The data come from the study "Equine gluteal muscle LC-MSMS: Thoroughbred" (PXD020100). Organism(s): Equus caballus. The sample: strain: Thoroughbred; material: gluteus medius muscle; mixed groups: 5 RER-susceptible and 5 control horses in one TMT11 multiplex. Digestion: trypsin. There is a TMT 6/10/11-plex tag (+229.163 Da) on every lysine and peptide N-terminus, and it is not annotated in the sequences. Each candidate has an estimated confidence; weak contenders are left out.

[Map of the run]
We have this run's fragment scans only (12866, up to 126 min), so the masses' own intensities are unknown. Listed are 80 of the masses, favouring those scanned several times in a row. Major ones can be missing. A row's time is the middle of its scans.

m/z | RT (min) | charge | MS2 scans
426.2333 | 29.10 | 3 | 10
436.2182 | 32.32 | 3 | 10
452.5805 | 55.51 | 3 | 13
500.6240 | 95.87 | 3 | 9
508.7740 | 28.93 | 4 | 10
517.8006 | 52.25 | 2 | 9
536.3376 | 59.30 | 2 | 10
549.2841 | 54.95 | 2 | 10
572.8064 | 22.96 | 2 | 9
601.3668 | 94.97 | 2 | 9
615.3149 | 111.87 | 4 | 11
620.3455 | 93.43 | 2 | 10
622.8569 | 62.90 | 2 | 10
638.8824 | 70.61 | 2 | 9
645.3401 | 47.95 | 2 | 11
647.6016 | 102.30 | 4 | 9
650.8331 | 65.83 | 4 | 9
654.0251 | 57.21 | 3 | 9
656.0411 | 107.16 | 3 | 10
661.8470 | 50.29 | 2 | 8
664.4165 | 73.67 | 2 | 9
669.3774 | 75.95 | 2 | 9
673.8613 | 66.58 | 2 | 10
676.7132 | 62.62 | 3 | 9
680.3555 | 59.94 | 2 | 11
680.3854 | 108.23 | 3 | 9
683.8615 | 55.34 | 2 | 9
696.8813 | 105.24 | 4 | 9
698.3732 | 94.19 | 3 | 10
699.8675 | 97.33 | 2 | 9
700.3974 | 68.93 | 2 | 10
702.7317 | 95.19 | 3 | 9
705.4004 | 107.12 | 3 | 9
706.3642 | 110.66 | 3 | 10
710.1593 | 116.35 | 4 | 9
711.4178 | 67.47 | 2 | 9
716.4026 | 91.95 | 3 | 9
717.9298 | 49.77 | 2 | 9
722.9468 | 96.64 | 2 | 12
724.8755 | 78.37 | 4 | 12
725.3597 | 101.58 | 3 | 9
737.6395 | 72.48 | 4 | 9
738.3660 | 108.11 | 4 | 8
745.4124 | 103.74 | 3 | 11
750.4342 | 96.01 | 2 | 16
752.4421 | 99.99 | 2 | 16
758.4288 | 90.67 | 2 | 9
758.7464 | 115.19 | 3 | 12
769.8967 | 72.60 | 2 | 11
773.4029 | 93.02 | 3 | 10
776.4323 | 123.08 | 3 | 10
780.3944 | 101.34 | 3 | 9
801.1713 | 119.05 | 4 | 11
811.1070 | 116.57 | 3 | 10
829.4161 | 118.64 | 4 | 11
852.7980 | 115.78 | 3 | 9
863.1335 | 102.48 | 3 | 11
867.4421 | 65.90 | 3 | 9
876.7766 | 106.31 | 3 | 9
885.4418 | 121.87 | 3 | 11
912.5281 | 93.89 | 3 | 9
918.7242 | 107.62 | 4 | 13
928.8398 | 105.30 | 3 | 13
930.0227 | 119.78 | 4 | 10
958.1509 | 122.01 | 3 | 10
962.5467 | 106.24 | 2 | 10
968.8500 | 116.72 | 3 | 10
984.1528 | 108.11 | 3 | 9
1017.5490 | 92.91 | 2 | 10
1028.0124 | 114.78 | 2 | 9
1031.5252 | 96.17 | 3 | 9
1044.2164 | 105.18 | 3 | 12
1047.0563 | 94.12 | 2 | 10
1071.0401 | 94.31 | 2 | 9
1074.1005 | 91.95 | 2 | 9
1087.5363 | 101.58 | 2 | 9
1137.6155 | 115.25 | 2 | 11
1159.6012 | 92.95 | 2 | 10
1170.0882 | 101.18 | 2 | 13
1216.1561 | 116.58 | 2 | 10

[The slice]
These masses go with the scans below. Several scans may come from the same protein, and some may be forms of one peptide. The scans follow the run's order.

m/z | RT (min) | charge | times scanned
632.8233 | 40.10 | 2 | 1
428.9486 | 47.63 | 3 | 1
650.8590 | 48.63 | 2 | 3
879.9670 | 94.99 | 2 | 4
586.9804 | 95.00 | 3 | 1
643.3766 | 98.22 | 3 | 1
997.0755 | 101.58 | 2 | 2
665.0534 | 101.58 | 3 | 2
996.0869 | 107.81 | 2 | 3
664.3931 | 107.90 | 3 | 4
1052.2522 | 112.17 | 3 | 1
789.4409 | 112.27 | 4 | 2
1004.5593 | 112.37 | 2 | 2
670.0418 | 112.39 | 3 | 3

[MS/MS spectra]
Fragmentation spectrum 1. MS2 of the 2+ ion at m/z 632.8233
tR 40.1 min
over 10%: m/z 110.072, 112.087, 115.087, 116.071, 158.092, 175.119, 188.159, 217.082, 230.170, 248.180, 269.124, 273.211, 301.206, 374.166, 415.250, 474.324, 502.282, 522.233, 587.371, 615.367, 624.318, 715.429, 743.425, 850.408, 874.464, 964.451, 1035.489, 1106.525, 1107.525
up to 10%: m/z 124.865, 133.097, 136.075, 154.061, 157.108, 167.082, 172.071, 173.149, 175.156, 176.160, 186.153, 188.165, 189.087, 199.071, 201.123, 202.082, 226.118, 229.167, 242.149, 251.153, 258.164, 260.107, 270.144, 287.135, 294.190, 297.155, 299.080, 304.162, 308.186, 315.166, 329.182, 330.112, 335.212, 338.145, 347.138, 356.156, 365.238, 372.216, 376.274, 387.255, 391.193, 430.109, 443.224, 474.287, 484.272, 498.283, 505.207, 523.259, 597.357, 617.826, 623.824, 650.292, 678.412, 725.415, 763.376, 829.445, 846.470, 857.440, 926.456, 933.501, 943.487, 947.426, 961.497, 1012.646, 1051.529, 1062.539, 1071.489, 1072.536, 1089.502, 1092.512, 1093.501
Best candidate: ANSLQMSER (confident, 99%)
What each peak is:
112.087 immonium R-NH3
157.108 y1-H2O
158.092 y1-NH3
175.119 y1
189.087 internal-SE-CO
199.071 internal-SE-H2O
201.123 internal-SL
202.082 internal-NS
217.082 internal-SE
230.170 intact tag
242.149 internal-LQ
260.107 internal-QM
273.211 a1
287.135 y2-NH3
297.155 internal-NSL-H2O
301.206 b1
304.162 y2
315.166 internal-NSL
329.182 internal-SLQ
347.138 internal-QMS
374.166 y3-NH3
387.255 a2
391.193 y3
415.250 b2
443.224 internal-NSLQ
474.287 a3
484.272 b3-H2O
502.282 b3
505.207 y4-NH3
522.233 y4
587.371 a4
597.357 b4-H2O
615.367 b4
623.824 prec-H2O 2+
624.318 prec-NH3 2+
650.292 y5
715.429 a5
725.415 b5-H2O
743.425 b5
763.376 y6
846.470 a6
850.408 y7
857.440 b6-NH3
874.464 b6
933.501 a7
943.487 b7-H2O
947.426 y8-NH3
961.497 b7
964.451 y8
1072.536 b8-H2O

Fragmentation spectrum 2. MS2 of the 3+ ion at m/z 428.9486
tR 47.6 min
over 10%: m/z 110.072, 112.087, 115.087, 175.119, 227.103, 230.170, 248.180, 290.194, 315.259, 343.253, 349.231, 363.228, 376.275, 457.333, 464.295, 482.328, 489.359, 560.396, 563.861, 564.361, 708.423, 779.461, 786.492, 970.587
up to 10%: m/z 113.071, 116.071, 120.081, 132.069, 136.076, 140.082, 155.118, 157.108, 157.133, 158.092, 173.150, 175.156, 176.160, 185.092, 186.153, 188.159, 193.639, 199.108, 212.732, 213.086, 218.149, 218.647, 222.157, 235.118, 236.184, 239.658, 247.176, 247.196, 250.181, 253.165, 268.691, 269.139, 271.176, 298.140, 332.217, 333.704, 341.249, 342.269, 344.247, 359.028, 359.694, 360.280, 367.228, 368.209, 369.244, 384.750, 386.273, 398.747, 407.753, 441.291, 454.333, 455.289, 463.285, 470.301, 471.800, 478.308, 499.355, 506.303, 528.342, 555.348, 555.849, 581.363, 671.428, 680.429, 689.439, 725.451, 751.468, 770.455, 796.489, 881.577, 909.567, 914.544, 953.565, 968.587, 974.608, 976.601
Best candidate: IRPEALK (confident, 99%)
What each peak is:
112.087 immonium R-NH3
230.170 intact tag
250.181 b2 2+
290.194 b3-NH3 2+
298.140 internal-PEA
315.259 a1
343.253 b1
363.228 b4 2+
376.275 y1
398.747 b5 2+
455.289 b6 2+
463.285 y6-NH3 2+
471.800 y6 2+
482.328 b2-NH3
489.359 y2
499.355 b2
560.396 y3
671.428 y4-H2O
689.439 y4
708.423 b4-NH3
725.451 b4
779.461 b5-NH3
786.492 y5
796.489 b5
881.577 a6
909.567 b6

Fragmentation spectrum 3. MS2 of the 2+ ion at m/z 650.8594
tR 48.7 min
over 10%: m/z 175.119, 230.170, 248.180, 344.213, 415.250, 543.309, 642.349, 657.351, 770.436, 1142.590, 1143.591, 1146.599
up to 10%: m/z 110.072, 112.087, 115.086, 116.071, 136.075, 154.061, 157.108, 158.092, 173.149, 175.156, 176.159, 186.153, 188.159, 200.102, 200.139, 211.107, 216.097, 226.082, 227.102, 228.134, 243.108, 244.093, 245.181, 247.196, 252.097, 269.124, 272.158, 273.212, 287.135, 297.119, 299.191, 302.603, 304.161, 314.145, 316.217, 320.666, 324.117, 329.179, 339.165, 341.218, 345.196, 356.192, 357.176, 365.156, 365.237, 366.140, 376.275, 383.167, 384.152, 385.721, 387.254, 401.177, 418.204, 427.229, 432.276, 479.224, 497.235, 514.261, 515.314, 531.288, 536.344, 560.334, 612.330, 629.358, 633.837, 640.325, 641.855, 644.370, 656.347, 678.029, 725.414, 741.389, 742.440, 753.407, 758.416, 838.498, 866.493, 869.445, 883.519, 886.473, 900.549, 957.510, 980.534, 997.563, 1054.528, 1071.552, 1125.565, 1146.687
Best candidate: NAQNLLNER (confident, 99%)
What each peak is:
112.087 immonium R-NH3
157.108 y1-H2O
158.092 y1-NH3
175.119 y1
200.102 internal-AQ
200.139 internal-NL-CO
216.097 internal-NE-CO
226.082 internal-NE-H2O
228.134 internal-NL
230.170 intact tag
243.108 internal-QN
244.093 internal-NE
287.135 y2-NH3
304.161 y2
314.145 internal-AQN
316.217 a1
339.165 internal-LNE-H2O
341.218 internal-NLL
344.213 b1
356.192 internal-QNL
357.176 internal-LNE
387.254 a2
401.177 y3-NH3
415.250 b2
418.204 y3
427.229 internal-AQNL
514.261 y4-NH3
515.314 a3
531.288 y4
543.309 b3
629.358 a4
640.325 b4-NH3
641.855 prec-H2O 2+
642.349 prec-NH3 2+
644.370 y5
657.351 b4
741.389 y6-NH3
742.440 a5
753.407 b5-NH3
758.416 y6
770.436 b5
866.493 b6-NH3
869.445 y7-NH3
883.519 b6
886.473 y7
957.510 y8
980.534 b7-NH3
997.563 b7

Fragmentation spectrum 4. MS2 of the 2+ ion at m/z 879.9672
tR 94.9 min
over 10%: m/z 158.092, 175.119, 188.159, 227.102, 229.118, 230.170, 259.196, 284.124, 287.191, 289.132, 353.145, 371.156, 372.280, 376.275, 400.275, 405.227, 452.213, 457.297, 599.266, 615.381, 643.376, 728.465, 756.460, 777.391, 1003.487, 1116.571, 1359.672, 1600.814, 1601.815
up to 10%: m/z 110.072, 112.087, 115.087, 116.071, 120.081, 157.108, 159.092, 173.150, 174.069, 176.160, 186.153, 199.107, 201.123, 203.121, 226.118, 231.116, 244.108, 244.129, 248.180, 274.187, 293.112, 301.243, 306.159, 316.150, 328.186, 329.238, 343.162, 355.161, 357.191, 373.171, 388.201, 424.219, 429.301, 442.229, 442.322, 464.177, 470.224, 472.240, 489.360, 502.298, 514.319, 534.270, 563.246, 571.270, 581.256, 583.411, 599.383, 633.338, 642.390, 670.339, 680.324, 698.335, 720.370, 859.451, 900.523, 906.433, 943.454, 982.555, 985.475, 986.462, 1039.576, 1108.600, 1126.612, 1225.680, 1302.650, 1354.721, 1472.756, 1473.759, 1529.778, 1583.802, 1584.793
Best candidate: GIGWLPEGSVEVMR (confident, 99%)
What each peak is:
112.087 immonium R-NH3
157.108 y1-H2O
158.092 y1-NH3
159.092 immonium W
175.119 y1
199.107 internal-PE-CO
201.123 internal-VE-CO
203.121 internal-VM-CO
226.118 internal-GSV-H2O
227.102 internal-PE
229.118 internal-VE
230.170 intact tag
231.116 internal-VM
244.108 internal-GW
244.129 internal-GSV
259.196 a1
284.124 internal-PEG
287.191 b1
289.132 y2-NH3
306.159 y2
316.150 internal-SVE
328.186 internal-VEV
357.191 internal-IGW
371.156 internal-PEGS
372.280 a2
373.171 internal-EGSV
388.201 y3-NH3
400.275 b2
405.227 y3
429.301 a3
457.297 b3
470.224 internal-PEGSV
534.270 y4
599.266 internal-PEGSVE
615.381 a4
633.338 y5
643.376 b4
720.370 y6
728.465 a5
756.460 b5
777.391 y7
906.433 y8
982.555 b7
985.475 y9-H2O
986.462 y9-NH3
1003.487 y9
1039.576 b8
1108.600 b9-H2O
1116.571 y10
1126.612 b9
1225.680 b10
1302.650 y11
1354.721 b11
1359.672 y12
1472.756 y13
1473.759 y13 isotope

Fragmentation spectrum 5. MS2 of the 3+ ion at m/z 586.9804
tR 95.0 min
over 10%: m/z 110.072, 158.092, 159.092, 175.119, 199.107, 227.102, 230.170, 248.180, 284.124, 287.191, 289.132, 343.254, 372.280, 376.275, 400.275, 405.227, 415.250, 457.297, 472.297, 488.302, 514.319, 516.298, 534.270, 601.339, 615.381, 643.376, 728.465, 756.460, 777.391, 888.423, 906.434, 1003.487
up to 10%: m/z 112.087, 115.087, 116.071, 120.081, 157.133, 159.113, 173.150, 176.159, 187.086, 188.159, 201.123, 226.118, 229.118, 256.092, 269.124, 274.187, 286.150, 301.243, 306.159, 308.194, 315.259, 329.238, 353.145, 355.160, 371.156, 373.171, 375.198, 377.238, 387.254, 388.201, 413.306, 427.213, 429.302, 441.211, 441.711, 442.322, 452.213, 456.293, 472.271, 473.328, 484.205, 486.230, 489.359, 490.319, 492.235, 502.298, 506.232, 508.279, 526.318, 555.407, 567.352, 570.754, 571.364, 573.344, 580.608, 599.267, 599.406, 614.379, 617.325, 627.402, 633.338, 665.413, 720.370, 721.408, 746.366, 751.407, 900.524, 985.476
Same neutral mass as scan 4, at another charge and at about the same time. Shared peaks include that scan's y2, y3, y4, y5, y6, y7, y8 and y9.
Best candidate: GIGWLPEGSVEVMR (confident, 99%)
What each peak is:
112.087 immonium R-NH3
158.092 y1-NH3
159.092 immonium W
175.119 y1
199.107 internal-PE-CO
201.123 internal-VE-CO
227.102 internal-PE
229.118 internal-VE
230.170 intact tag
284.124 internal-PEG
287.191 b1
289.132 y2-NH3
306.159 y2
371.156 internal-PEGS
372.280 a2
373.171 internal-EGSV
388.201 y3-NH3
400.275 b2
405.227 y3
429.302 a3
457.297 b3
534.270 y4
599.267 internal-PEGSVE
615.381 a4
633.338 y5
643.376 b4
720.370 y6
728.465 a5
756.460 b5
777.391 y7
888.423 y8-H2O
906.434 y8
985.476 y9-H2O
1003.487 y9

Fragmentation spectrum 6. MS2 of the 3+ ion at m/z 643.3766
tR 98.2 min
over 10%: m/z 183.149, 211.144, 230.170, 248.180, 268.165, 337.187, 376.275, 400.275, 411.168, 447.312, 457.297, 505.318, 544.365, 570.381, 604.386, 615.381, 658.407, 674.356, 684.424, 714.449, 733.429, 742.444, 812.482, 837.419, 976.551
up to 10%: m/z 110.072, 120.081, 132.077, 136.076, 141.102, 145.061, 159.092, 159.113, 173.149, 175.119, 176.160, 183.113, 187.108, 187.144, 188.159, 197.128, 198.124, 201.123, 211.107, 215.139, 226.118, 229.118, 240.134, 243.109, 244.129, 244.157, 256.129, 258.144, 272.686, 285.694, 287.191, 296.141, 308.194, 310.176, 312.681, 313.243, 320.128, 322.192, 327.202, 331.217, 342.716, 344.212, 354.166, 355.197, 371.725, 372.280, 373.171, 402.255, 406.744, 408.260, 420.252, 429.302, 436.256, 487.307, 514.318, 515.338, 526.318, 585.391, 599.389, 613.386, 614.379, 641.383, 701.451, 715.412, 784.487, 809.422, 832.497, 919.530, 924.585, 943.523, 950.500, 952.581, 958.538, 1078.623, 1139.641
Best candidate: GIGWVPIGSVEVEK (confident, 99%)
What each peak is:
145.061 internal-GS
159.092 immonium W
159.113 internal-SV-CO
183.149 internal-PI-CO
187.108 internal-SV
197.128 internal-VP
201.123 internal-VE-CO
211.107 internal-VE-H2O
211.144 internal-PI
226.118 internal-GSV-H2O
229.118 internal-VE
230.170 intact tag
240.134 internal-IGS-H2O
244.129 internal-GSV
244.157 y2-H2O 2+
258.144 internal-IGS
268.165 internal-PIG
287.191 b1
355.197 internal-PIGS
372.280 a2
373.171 internal-GSVE
376.275 y1
400.275 b2
429.302 a3
457.297 b3
487.307 y2-H2O
505.318 y2
604.386 y3
714.449 a5
715.412 y4-H2O
733.429 y4
742.444 b5
832.497 y5
919.530 y6
924.585 a7
952.581 b7
958.538 y7-H2O
976.551 y7
1078.623 b9-H2O

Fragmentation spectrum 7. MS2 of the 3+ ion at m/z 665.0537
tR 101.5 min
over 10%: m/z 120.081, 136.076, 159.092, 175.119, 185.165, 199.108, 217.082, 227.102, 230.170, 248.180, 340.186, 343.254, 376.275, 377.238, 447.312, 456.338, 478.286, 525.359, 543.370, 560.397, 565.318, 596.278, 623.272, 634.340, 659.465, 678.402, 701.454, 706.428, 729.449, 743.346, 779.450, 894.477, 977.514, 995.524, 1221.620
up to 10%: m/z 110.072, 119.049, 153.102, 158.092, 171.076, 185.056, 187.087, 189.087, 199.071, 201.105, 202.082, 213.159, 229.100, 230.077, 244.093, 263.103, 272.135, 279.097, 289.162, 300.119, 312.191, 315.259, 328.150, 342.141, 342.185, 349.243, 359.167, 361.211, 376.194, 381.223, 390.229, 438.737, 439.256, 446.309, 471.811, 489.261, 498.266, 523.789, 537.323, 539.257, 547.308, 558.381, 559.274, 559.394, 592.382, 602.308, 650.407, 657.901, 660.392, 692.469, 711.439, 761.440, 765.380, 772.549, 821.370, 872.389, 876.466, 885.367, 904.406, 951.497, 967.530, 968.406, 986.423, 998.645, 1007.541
Best candidate: FTSITDTPEIVLAK (confident, 99%)
What each peak is:
120.081 immonium F
171.076 internal-TS-H2O
185.165 internal-IV-CO
189.087 internal-TS
199.071 internal-TD-H2O
199.108 internal-TP
213.159 internal-IV
217.082 internal-TD
227.102 internal-PE
230.170 intact tag
328.150 internal-TPE
340.186 internal-PEI
349.243 a1
376.275 y1
377.238 b1
439.256 internal-PEIV
447.312 y2
478.286 b2
537.323 a3
543.370 y3-NH3
547.308 b3-H2O
560.397 y3
565.318 b3
650.407 a4
659.465 y4
660.392 b4-H2O
678.402 b4
761.440 b5-H2O
772.549 y5
779.450 b5
876.466 b6-H2O
894.477 b6
967.530 a7
977.514 b7-H2O
995.524 b7
998.645 y7
1221.620 b9
Probable co-eluting peptide: LISWYDNEFGYSNR [z=3] - y1 175.119, y2 289.162, y3 376.194, b2 456.338, y4 539.257, y5 596.278, b4 729.449, y6 743.346, y7 872.389, b6 1007.541

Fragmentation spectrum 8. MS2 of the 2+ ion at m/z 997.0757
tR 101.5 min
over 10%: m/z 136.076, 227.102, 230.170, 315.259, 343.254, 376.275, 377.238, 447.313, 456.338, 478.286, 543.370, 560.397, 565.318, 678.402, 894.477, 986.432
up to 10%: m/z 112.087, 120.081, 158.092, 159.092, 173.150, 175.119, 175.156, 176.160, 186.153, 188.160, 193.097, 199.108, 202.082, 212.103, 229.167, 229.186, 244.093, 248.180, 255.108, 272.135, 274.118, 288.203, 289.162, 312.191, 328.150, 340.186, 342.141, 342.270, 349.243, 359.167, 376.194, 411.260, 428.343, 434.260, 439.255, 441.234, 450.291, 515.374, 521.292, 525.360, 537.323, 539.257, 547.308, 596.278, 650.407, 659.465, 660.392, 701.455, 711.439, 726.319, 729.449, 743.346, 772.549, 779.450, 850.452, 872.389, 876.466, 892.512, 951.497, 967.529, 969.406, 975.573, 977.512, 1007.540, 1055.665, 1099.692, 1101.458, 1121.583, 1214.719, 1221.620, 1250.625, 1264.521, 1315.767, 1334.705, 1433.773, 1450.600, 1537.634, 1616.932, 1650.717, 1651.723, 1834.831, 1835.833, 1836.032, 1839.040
The same neutral mass as scan 7, in a different charge state and at about the same time. Shared peaks include scan 7's b5, b6, b9, y1, y2, y3, y4 and y5.
Best candidate: FTSITDTPEIVLAK (confident, 99%)
What each peak is:
120.081 immonium F
230.170 intact tag
328.150 internal-TPE
340.186 internal-PEI
349.243 a1
376.275 y1
377.238 b1
439.255 internal-PEIV
441.234 internal-TPEI
447.313 y2
450.291 a2
478.286 b2
537.323 a3
543.370 y3-NH3
547.308 b3-H2O
560.397 y3
565.318 b3
650.407 a4
659.465 y4
660.392 b4-H2O
678.402 b4
772.549 y5
779.450 b5
876.466 b6-H2O
894.477 b6
977.512 b7-H2O
1099.692 y8
1214.719 y9
1221.620 b9
1315.767 y10
1334.705 b10
1433.773 b11
1616.932 y13
Probable co-eluting peptide: LISWYDNEFGYSNR [z=2] - y1 175.119, y2 289.162, y3 376.194, b2 456.338, y4 539.257, y5 596.278, b4 729.449, y6 743.346, y7 872.389, b5 892.512, y8 986.432, b6 1007.540, y9 1101.458, b7 1121.583, b8 1250.625, y10 1264.521, y11 1450.600, y12 1537.634, y13 1650.717

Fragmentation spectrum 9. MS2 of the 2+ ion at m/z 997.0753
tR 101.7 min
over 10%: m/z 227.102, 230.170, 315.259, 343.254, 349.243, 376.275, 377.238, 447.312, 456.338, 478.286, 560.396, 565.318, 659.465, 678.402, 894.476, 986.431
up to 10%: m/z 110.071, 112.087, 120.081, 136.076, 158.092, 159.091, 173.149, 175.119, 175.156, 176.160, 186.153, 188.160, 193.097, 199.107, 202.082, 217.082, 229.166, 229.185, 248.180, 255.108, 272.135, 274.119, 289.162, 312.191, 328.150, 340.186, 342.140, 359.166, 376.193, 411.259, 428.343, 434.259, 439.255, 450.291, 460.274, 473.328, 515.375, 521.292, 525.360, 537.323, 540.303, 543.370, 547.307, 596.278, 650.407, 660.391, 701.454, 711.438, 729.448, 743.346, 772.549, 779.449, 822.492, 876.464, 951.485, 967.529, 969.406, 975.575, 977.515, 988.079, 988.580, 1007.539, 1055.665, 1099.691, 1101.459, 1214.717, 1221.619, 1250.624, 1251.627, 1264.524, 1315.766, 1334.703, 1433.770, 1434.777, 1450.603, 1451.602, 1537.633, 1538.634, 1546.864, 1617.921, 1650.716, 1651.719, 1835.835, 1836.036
Same precursor as scan 8 and at about the same time. Shared peaks include that scan's y1, y2, y3, y4, y5, y8, y9 and y10.
Best candidate: FTSITDTPEIVLAK (confident, 99%)
What each peak is:
120.081 immonium F
199.107 internal-TP
217.082 internal-TD
227.102 internal-PE
230.170 intact tag
328.150 internal-TPE
340.186 internal-PEI
349.243 a1
376.275 y1
377.238 b1
439.255 internal-PEIV
447.312 y2
450.291 a2
460.274 b2-H2O
478.286 b2
537.323 a3
543.370 y3-NH3
547.307 b3-H2O
560.396 y3
565.318 b3
650.407 a4
659.465 y4
660.391 b4-H2O
678.402 b4
772.549 y5
779.449 b5
876.464 b6-H2O
894.476 b6
977.515 b7-H2O
988.079 prec-H2O 2+
988.580 prec-H2O 2+ isotope
1099.691 y8
1214.717 y9
1221.619 b9
1315.766 y10
1334.703 b10
1433.770 b11
1434.777 b11 isotope
1546.864 b12
Probable co-eluting peptide: LISWYDNEFGYSNR [z=2] - y1 175.119, y2 289.162, y3 376.193, b2 456.338, y5 596.278, b4 729.448, y6 743.346, y8 986.431, b6 1007.539, y9 1101.459, b8 1250.624, y10 1264.524, y11 1450.603, y12 1537.633, y13 1650.716

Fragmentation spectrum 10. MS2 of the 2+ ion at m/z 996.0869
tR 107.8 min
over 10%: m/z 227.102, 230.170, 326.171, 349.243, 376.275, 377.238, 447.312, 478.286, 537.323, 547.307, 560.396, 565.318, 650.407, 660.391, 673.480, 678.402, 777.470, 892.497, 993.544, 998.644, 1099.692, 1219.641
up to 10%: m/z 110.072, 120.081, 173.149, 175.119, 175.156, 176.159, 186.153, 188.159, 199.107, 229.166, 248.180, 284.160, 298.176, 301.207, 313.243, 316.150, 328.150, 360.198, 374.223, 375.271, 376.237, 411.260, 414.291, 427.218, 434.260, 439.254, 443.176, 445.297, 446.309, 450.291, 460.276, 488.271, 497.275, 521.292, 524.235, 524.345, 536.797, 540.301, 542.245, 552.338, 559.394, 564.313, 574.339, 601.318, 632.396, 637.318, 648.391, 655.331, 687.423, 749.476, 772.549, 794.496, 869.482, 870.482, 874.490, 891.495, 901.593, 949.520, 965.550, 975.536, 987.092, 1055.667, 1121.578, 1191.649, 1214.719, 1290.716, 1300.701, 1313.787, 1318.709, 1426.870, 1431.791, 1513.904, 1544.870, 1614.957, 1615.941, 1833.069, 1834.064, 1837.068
Best candidate: FTSIVDTPEVILAK (confident, 99%)
What each peak is:
120.081 immonium F
199.107 internal-TP
227.102 internal-PE
230.170 intact tag
316.150 internal-VDT
326.171 internal-PEV
328.150 internal-TPE
349.243 a1
376.275 y1
377.238 b1
427.218 internal-TPEV
439.254 internal-PEVI
443.176 internal-DTPE
447.312 y2
450.291 a2
460.276 b2-H2O
478.286 b2
537.323 a3
547.307 b3-H2O
552.338 internal-PEVIL
560.396 y3
565.318 b3
648.391 y10-H2O 2+
650.407 a4
660.391 b4-H2O
673.480 y4
678.402 b4
749.476 a5
772.549 y5
777.470 b5
874.490 b6-H2O
892.497 b6
901.593 y6
965.550 a7
975.536 b7-H2O
987.092 prec-H2O 2+
993.544 b7
998.644 y7
1099.692 y8
1191.649 a9
1214.719 y9
1219.641 b9
1290.716 a10
1300.701 b10-H2O
1313.787 y10
1318.709 b10
1426.870 y11
1431.791 b11
1513.904 y12
1544.870 b12
1614.957 y13
Probable co-eluting peptide: GSVTLMWDAPLLDGGAR [z=2] - y1 175.119, y4 360.198, b2 374.223, b4 574.339, b5 687.423, y9 869.482

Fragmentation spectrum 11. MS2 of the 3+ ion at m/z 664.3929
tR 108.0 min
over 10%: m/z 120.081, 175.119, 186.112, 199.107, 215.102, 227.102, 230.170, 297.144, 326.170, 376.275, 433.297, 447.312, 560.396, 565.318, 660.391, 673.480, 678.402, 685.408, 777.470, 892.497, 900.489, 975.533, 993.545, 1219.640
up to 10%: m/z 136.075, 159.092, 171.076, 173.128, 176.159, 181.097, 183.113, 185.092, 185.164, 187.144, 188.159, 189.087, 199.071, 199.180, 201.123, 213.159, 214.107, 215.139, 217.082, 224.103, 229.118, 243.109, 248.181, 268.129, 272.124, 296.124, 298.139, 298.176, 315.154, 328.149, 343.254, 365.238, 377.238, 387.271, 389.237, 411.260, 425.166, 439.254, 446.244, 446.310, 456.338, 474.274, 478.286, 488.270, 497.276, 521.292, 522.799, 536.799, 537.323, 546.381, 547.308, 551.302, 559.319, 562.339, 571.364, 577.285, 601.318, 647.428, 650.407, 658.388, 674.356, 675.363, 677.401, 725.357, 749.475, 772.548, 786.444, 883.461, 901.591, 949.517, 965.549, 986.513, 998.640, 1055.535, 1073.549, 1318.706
The same neutral mass as scan 10, in a different charge state and at about the same time. The peaks in common include scan 10's b10, y1, y2, y3, y4, y5, y6 and y7.
Best candidate: FTSIVDTPEVILAK (confident, 99%)
What each peak is:
120.081 immonium F
171.076 internal-TS-H2O
173.128 internal-SI-CO
181.097 internal-TP-H2O
183.113 internal-SI-H2O
185.164 internal-IV-CO
189.087 internal-TS
199.071 internal-DT-H2O
199.107 internal-TP
201.123 internal-SI
213.159 internal-IV
215.102 internal-VD
217.082 internal-DT
227.102 internal-PE
229.118 internal-EV
230.170 intact tag
326.170 internal-PEV
328.149 internal-TPE
376.275 y1
377.238 b1
439.254 internal-PEVI
447.312 y2
478.286 b2
537.323 a3
547.308 b3-H2O
560.396 y3
565.318 b3
650.407 a4
658.388 prec-H2O 3+
660.391 b4-H2O
673.480 y4
678.402 b4
749.475 a5
772.548 y5
777.470 b5
892.497 b6
901.591 y6
965.549 a7
975.533 b7-H2O
993.545 b7
998.640 y7
1219.640 b9
1318.706 b10
Probable co-eluting peptide: LLDNWDSLGTTLGK [z=3] - y2 433.297, b2 456.338, y3 546.381, b3 571.364, y4 647.428, b4 685.408, b6 986.513, b7 1073.549

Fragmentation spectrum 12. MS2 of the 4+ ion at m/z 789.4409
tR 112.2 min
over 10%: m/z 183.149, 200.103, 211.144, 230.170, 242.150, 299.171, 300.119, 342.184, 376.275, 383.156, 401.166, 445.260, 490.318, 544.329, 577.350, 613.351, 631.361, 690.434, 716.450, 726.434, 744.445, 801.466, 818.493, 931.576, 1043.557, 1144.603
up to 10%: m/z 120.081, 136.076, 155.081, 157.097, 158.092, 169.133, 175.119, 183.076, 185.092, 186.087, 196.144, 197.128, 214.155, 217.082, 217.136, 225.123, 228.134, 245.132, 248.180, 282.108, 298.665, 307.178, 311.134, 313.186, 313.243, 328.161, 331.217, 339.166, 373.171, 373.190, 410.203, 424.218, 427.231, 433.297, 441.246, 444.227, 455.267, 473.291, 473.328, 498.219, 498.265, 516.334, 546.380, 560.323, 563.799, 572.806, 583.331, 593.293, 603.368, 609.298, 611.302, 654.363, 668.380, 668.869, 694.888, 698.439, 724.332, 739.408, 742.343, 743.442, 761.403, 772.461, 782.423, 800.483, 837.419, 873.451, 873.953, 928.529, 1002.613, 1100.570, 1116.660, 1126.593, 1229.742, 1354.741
Best candidate: TNVSIPSDTPIMLQAQINALQISNK (confident, 99%)
What each peak is:
157.097 internal-PS-CO
158.092 internal-NA-CO
183.149 internal-IP-CO
185.092 internal-PS
186.087 internal-NA
200.103 internal-QA
211.144 internal-IP
214.155 internal-LQ-CO
217.082 internal-DT
217.136 internal-IM-CO
228.134 internal-IN
230.170 intact tag
242.150 internal-LQ
245.132 internal-IM
282.108 internal-PSD-H2O
299.171 internal-INA
300.119 internal-PSD
313.186 internal-LQA
328.161 internal-QAQ
331.217 b1
342.184 internal-PIM
373.190 internal-MLQ
376.275 y1
401.166 internal-PSDT
427.231 internal-AQIN
441.246 internal-LQAQ
444.227 internal-MLQA
445.260 b2
455.267 internal-PIML
473.291 y2-NH3
490.318 y2
498.219 internal-PSDTP
516.334 a3
544.329 b3
560.323 y3-NH3
577.350 y3
583.331 internal-PIMLQ
603.368 a4
611.302 internal-PSDTPI
613.351 b4-H2O
631.361 b4
654.363 internal-PIMLQA
690.434 y4
716.450 a5
726.434 b5-H2O
744.445 b5
800.483 y5-H2O
801.466 y5-NH3
818.493 y5
928.529 b7
931.576 y6
1002.613 y7
1043.557 b8
1116.660 y8
1126.593 b9-H2O
1144.603 b9
1229.742 y9
1354.741 b11

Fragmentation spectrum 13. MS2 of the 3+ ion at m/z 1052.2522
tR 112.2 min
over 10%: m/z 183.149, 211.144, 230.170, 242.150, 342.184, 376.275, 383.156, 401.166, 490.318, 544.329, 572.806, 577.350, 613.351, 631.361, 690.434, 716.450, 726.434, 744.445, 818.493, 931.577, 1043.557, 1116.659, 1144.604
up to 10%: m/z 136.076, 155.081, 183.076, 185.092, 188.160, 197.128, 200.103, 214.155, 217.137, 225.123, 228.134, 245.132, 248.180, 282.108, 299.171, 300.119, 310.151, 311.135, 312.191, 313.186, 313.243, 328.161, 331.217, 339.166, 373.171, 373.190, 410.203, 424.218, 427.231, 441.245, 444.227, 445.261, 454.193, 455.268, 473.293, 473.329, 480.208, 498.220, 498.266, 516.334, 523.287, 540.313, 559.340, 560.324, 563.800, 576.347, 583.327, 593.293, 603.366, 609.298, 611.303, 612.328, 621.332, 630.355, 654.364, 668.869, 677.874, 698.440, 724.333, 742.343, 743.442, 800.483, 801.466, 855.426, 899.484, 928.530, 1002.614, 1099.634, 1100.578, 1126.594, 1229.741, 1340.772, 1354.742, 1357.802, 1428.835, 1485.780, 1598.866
The same neutral mass as scan 12, at another charge and at about the same time. The peaks in common include that scan's y2, y3, y4, y5, y6, y7, y8 and y9.
Best candidate: TNVSIPSDTPIMLQAQINALQISNK (confident, 99%)
What each peak is:
183.149 internal-IP-CO
185.092 internal-PS
200.103 internal-QA
211.144 internal-IP
214.155 internal-LQ-CO
217.137 internal-IM-CO
228.134 internal-IN
230.170 intact tag
242.150 internal-LQ
245.132 internal-IM
282.108 internal-PSD-H2O
299.171 internal-INA
300.119 internal-PSD
312.191 internal-TPI
313.186 internal-LQA
328.161 internal-QAQ
331.217 b1
342.184 internal-PIM
373.190 internal-MLQ
376.275 y1
401.166 internal-PSDT
427.231 internal-AQIN
441.245 internal-LQAQ
444.227 internal-MLQA
445.261 b2
455.268 internal-PIML
473.293 y2-NH3
490.318 y2
498.220 internal-PSDTP
516.334 a3
544.329 b3
559.340 y3-H2O
560.324 y3-NH3
577.350 y3
583.327 internal-PIMLQ
603.366 a4
611.303 internal-PSDTPI
613.351 b4-H2O
631.361 b4
654.364 internal-PIMLQA
690.434 y4
716.450 a5
726.434 b5-H2O
744.445 b5
800.483 y5-H2O
801.466 y5-NH3
818.493 y5
928.530 b7
931.577 y6
1002.614 y7
1043.557 b8
1099.634 y8-NH3
1116.659 y8
1126.594 b9-H2O
1144.604 b9
1229.741 y9
1340.772 y10-NH3
1354.742 b11
1357.802 y10
1428.835 y11
1485.780 b12
1598.866 b13

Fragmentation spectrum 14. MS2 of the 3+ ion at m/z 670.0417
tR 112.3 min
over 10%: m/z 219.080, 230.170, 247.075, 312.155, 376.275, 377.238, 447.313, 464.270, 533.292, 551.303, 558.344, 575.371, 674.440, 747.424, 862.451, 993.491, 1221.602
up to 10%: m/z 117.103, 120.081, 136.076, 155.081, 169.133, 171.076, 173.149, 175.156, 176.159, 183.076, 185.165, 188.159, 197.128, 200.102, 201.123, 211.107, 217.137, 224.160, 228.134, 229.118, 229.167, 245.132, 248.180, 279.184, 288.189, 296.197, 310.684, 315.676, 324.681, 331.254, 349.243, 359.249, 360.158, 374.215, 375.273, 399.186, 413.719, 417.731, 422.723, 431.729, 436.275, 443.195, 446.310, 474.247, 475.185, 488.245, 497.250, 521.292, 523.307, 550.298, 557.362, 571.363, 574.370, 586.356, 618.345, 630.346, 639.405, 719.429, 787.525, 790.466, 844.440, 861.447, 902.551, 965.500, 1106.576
Best candidate: FSSPVDMLDIVQAK (confident, 99%)
What each peak is:
120.081 immonium F
169.133 internal-PV-CO
197.128 internal-PV
200.102 internal-QA
201.123 internal-LD-CO
217.137 internal-ML-CO
219.080 internal-DM-CO
224.160 y2 2+
228.134 internal-VQ
229.118 internal-LD
230.170 intact tag
245.132 internal-ML
247.075 internal-DM
288.189 y3 2+
312.155 internal-PVD
349.243 a1
359.249 y1-NH3
360.158 internal-DML
376.275 y1
377.238 b1
399.186 internal-SPVD
436.275 a2
443.195 internal-PVDM
447.313 y2
464.270 b2
475.185 internal-DMLD
523.307 a3
533.292 b3-H2O
551.303 b3
557.362 y3-H2O
558.344 y3-NH3
575.371 y3
630.346 b4-H2O
674.440 y4
719.429 a5
747.424 b5
787.525 y5
844.440 b6-H2O
862.451 b6
902.551 y6
965.500 a7
993.491 b7
1106.576 b8
1221.602 b9

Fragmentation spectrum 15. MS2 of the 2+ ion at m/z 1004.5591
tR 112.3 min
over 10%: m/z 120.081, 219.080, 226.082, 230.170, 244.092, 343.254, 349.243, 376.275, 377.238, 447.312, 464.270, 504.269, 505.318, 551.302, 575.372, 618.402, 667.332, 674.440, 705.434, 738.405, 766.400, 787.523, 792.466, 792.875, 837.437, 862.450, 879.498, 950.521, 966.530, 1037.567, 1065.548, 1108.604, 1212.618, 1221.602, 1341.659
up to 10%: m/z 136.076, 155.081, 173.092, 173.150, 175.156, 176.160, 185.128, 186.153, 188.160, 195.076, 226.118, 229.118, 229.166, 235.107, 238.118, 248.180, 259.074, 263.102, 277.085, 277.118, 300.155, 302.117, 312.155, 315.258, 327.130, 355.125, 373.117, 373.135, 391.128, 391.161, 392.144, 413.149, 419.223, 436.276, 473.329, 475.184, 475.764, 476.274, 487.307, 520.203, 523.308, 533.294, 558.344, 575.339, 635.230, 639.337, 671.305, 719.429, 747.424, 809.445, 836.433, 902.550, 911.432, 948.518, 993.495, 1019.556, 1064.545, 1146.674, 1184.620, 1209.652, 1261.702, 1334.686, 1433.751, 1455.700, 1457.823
Same neutral mass as scan 14, in a different charge state and at about the same time. The peaks in common include scan 14's b7, b9, y1, y2, y3, y4, y5 and y6.
Best candidate: FSSPVDMLDIVQAK (confident, 99%)
What each peak is:
120.081 immonium F
230.170 intact tag
312.155 internal-PVD
349.243 a1
376.275 y1
377.238 b1
436.276 a2
447.312 y2
464.270 b2
475.184 internal-DMLD
523.308 a3
533.294 b3-H2O
551.302 b3
558.344 y3-NH3
575.372 y3
671.305 internal-PVDMLD
674.440 y4
719.429 a5
747.424 b5
787.523 y5
862.450 b6
902.550 y6
993.495 b7
1146.674 y8
1221.602 b9
1261.702 y9
1334.686 b10
1433.751 b11
1457.823 y11

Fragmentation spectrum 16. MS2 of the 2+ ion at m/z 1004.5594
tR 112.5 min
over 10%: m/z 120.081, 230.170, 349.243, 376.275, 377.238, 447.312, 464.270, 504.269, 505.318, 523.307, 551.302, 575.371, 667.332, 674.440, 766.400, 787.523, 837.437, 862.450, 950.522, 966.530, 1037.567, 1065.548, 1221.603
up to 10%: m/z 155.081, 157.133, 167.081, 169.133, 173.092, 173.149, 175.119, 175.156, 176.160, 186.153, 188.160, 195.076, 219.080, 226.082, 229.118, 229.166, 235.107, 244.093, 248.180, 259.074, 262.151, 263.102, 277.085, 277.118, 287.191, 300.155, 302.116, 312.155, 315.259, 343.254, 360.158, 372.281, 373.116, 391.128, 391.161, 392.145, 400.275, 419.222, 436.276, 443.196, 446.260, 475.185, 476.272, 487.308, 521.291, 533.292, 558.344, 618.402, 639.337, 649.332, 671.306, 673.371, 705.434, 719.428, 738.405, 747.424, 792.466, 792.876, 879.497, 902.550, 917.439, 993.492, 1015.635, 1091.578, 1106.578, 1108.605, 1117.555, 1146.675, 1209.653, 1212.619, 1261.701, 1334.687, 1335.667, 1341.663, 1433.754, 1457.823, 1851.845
Same precursor as scan 15 and at about the same time. Recurring here: that scan's y2, y3, y4, y5, y6, y8, y9 and y11.
Best candidate: FSSPVDMLDIVQAK (confident, 99%)
What each peak is:
120.081 immonium F
230.170 intact tag
312.155 internal-PVD
349.243 a1
360.158 internal-DML
376.275 y1
377.238 b1
436.276 a2
443.196 internal-PVDM
446.260 b2-H2O
447.312 y2
464.270 b2
475.185 internal-DMLD
523.307 a3
533.292 b3-H2O
551.302 b3
558.344 y3-NH3
575.371 y3
671.306 internal-PVDMLD
674.440 y4
719.428 a5
747.424 b5
787.523 y5
862.450 b6
902.550 y6
993.492 b7
1015.635 y7
1106.578 b8
1146.675 y8
1221.603 b9
1261.701 y9
1334.687 b10
1433.754 b11
1457.823 y11

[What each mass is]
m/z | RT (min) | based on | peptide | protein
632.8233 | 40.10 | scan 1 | ANSLQMSER | NEB
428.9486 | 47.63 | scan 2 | IRPEALK | NEB
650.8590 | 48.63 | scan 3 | NAQNLLNER | NEB
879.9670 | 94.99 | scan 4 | GIGWLPEGSVEVMR | NEB
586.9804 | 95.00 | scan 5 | GIGWLPEGSVEVMR | NEB
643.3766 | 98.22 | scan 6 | GIGWVPIGSVEVEK | NEB
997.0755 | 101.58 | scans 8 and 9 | FTSITDTPEIVLAK | NEB
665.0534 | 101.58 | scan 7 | FTSITDTPEIVLAK | NEB
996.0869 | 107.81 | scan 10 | FTSIVDTPEVILAK | NEB
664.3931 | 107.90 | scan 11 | FTSIVDTPEVILAK | NEB
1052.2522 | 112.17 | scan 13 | TNVSIPSDTPIMLQAQINALQISNK | NEB
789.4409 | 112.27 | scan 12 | TNVSIPSDTPIMLQAQINALQISNK | NEB
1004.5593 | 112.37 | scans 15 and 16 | FSSPVDMLDIVQAK | NEB
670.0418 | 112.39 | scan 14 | FSSPVDMLDIVQAK | NEB

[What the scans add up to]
- Scans 1, 2, 3, 4, 5, 6, 7, 8, 9, 10, 11, 12, 13, 14, 15 and 16: 9 peptides of Nebulin (NEB, F6U1P4). These scans cover residues 3875-3888, 3910-3923, 4054-4067, 4167-4175, 4186-4210, 4361-4374, 4377-4385 and 4389-4409 of its 8067 residues.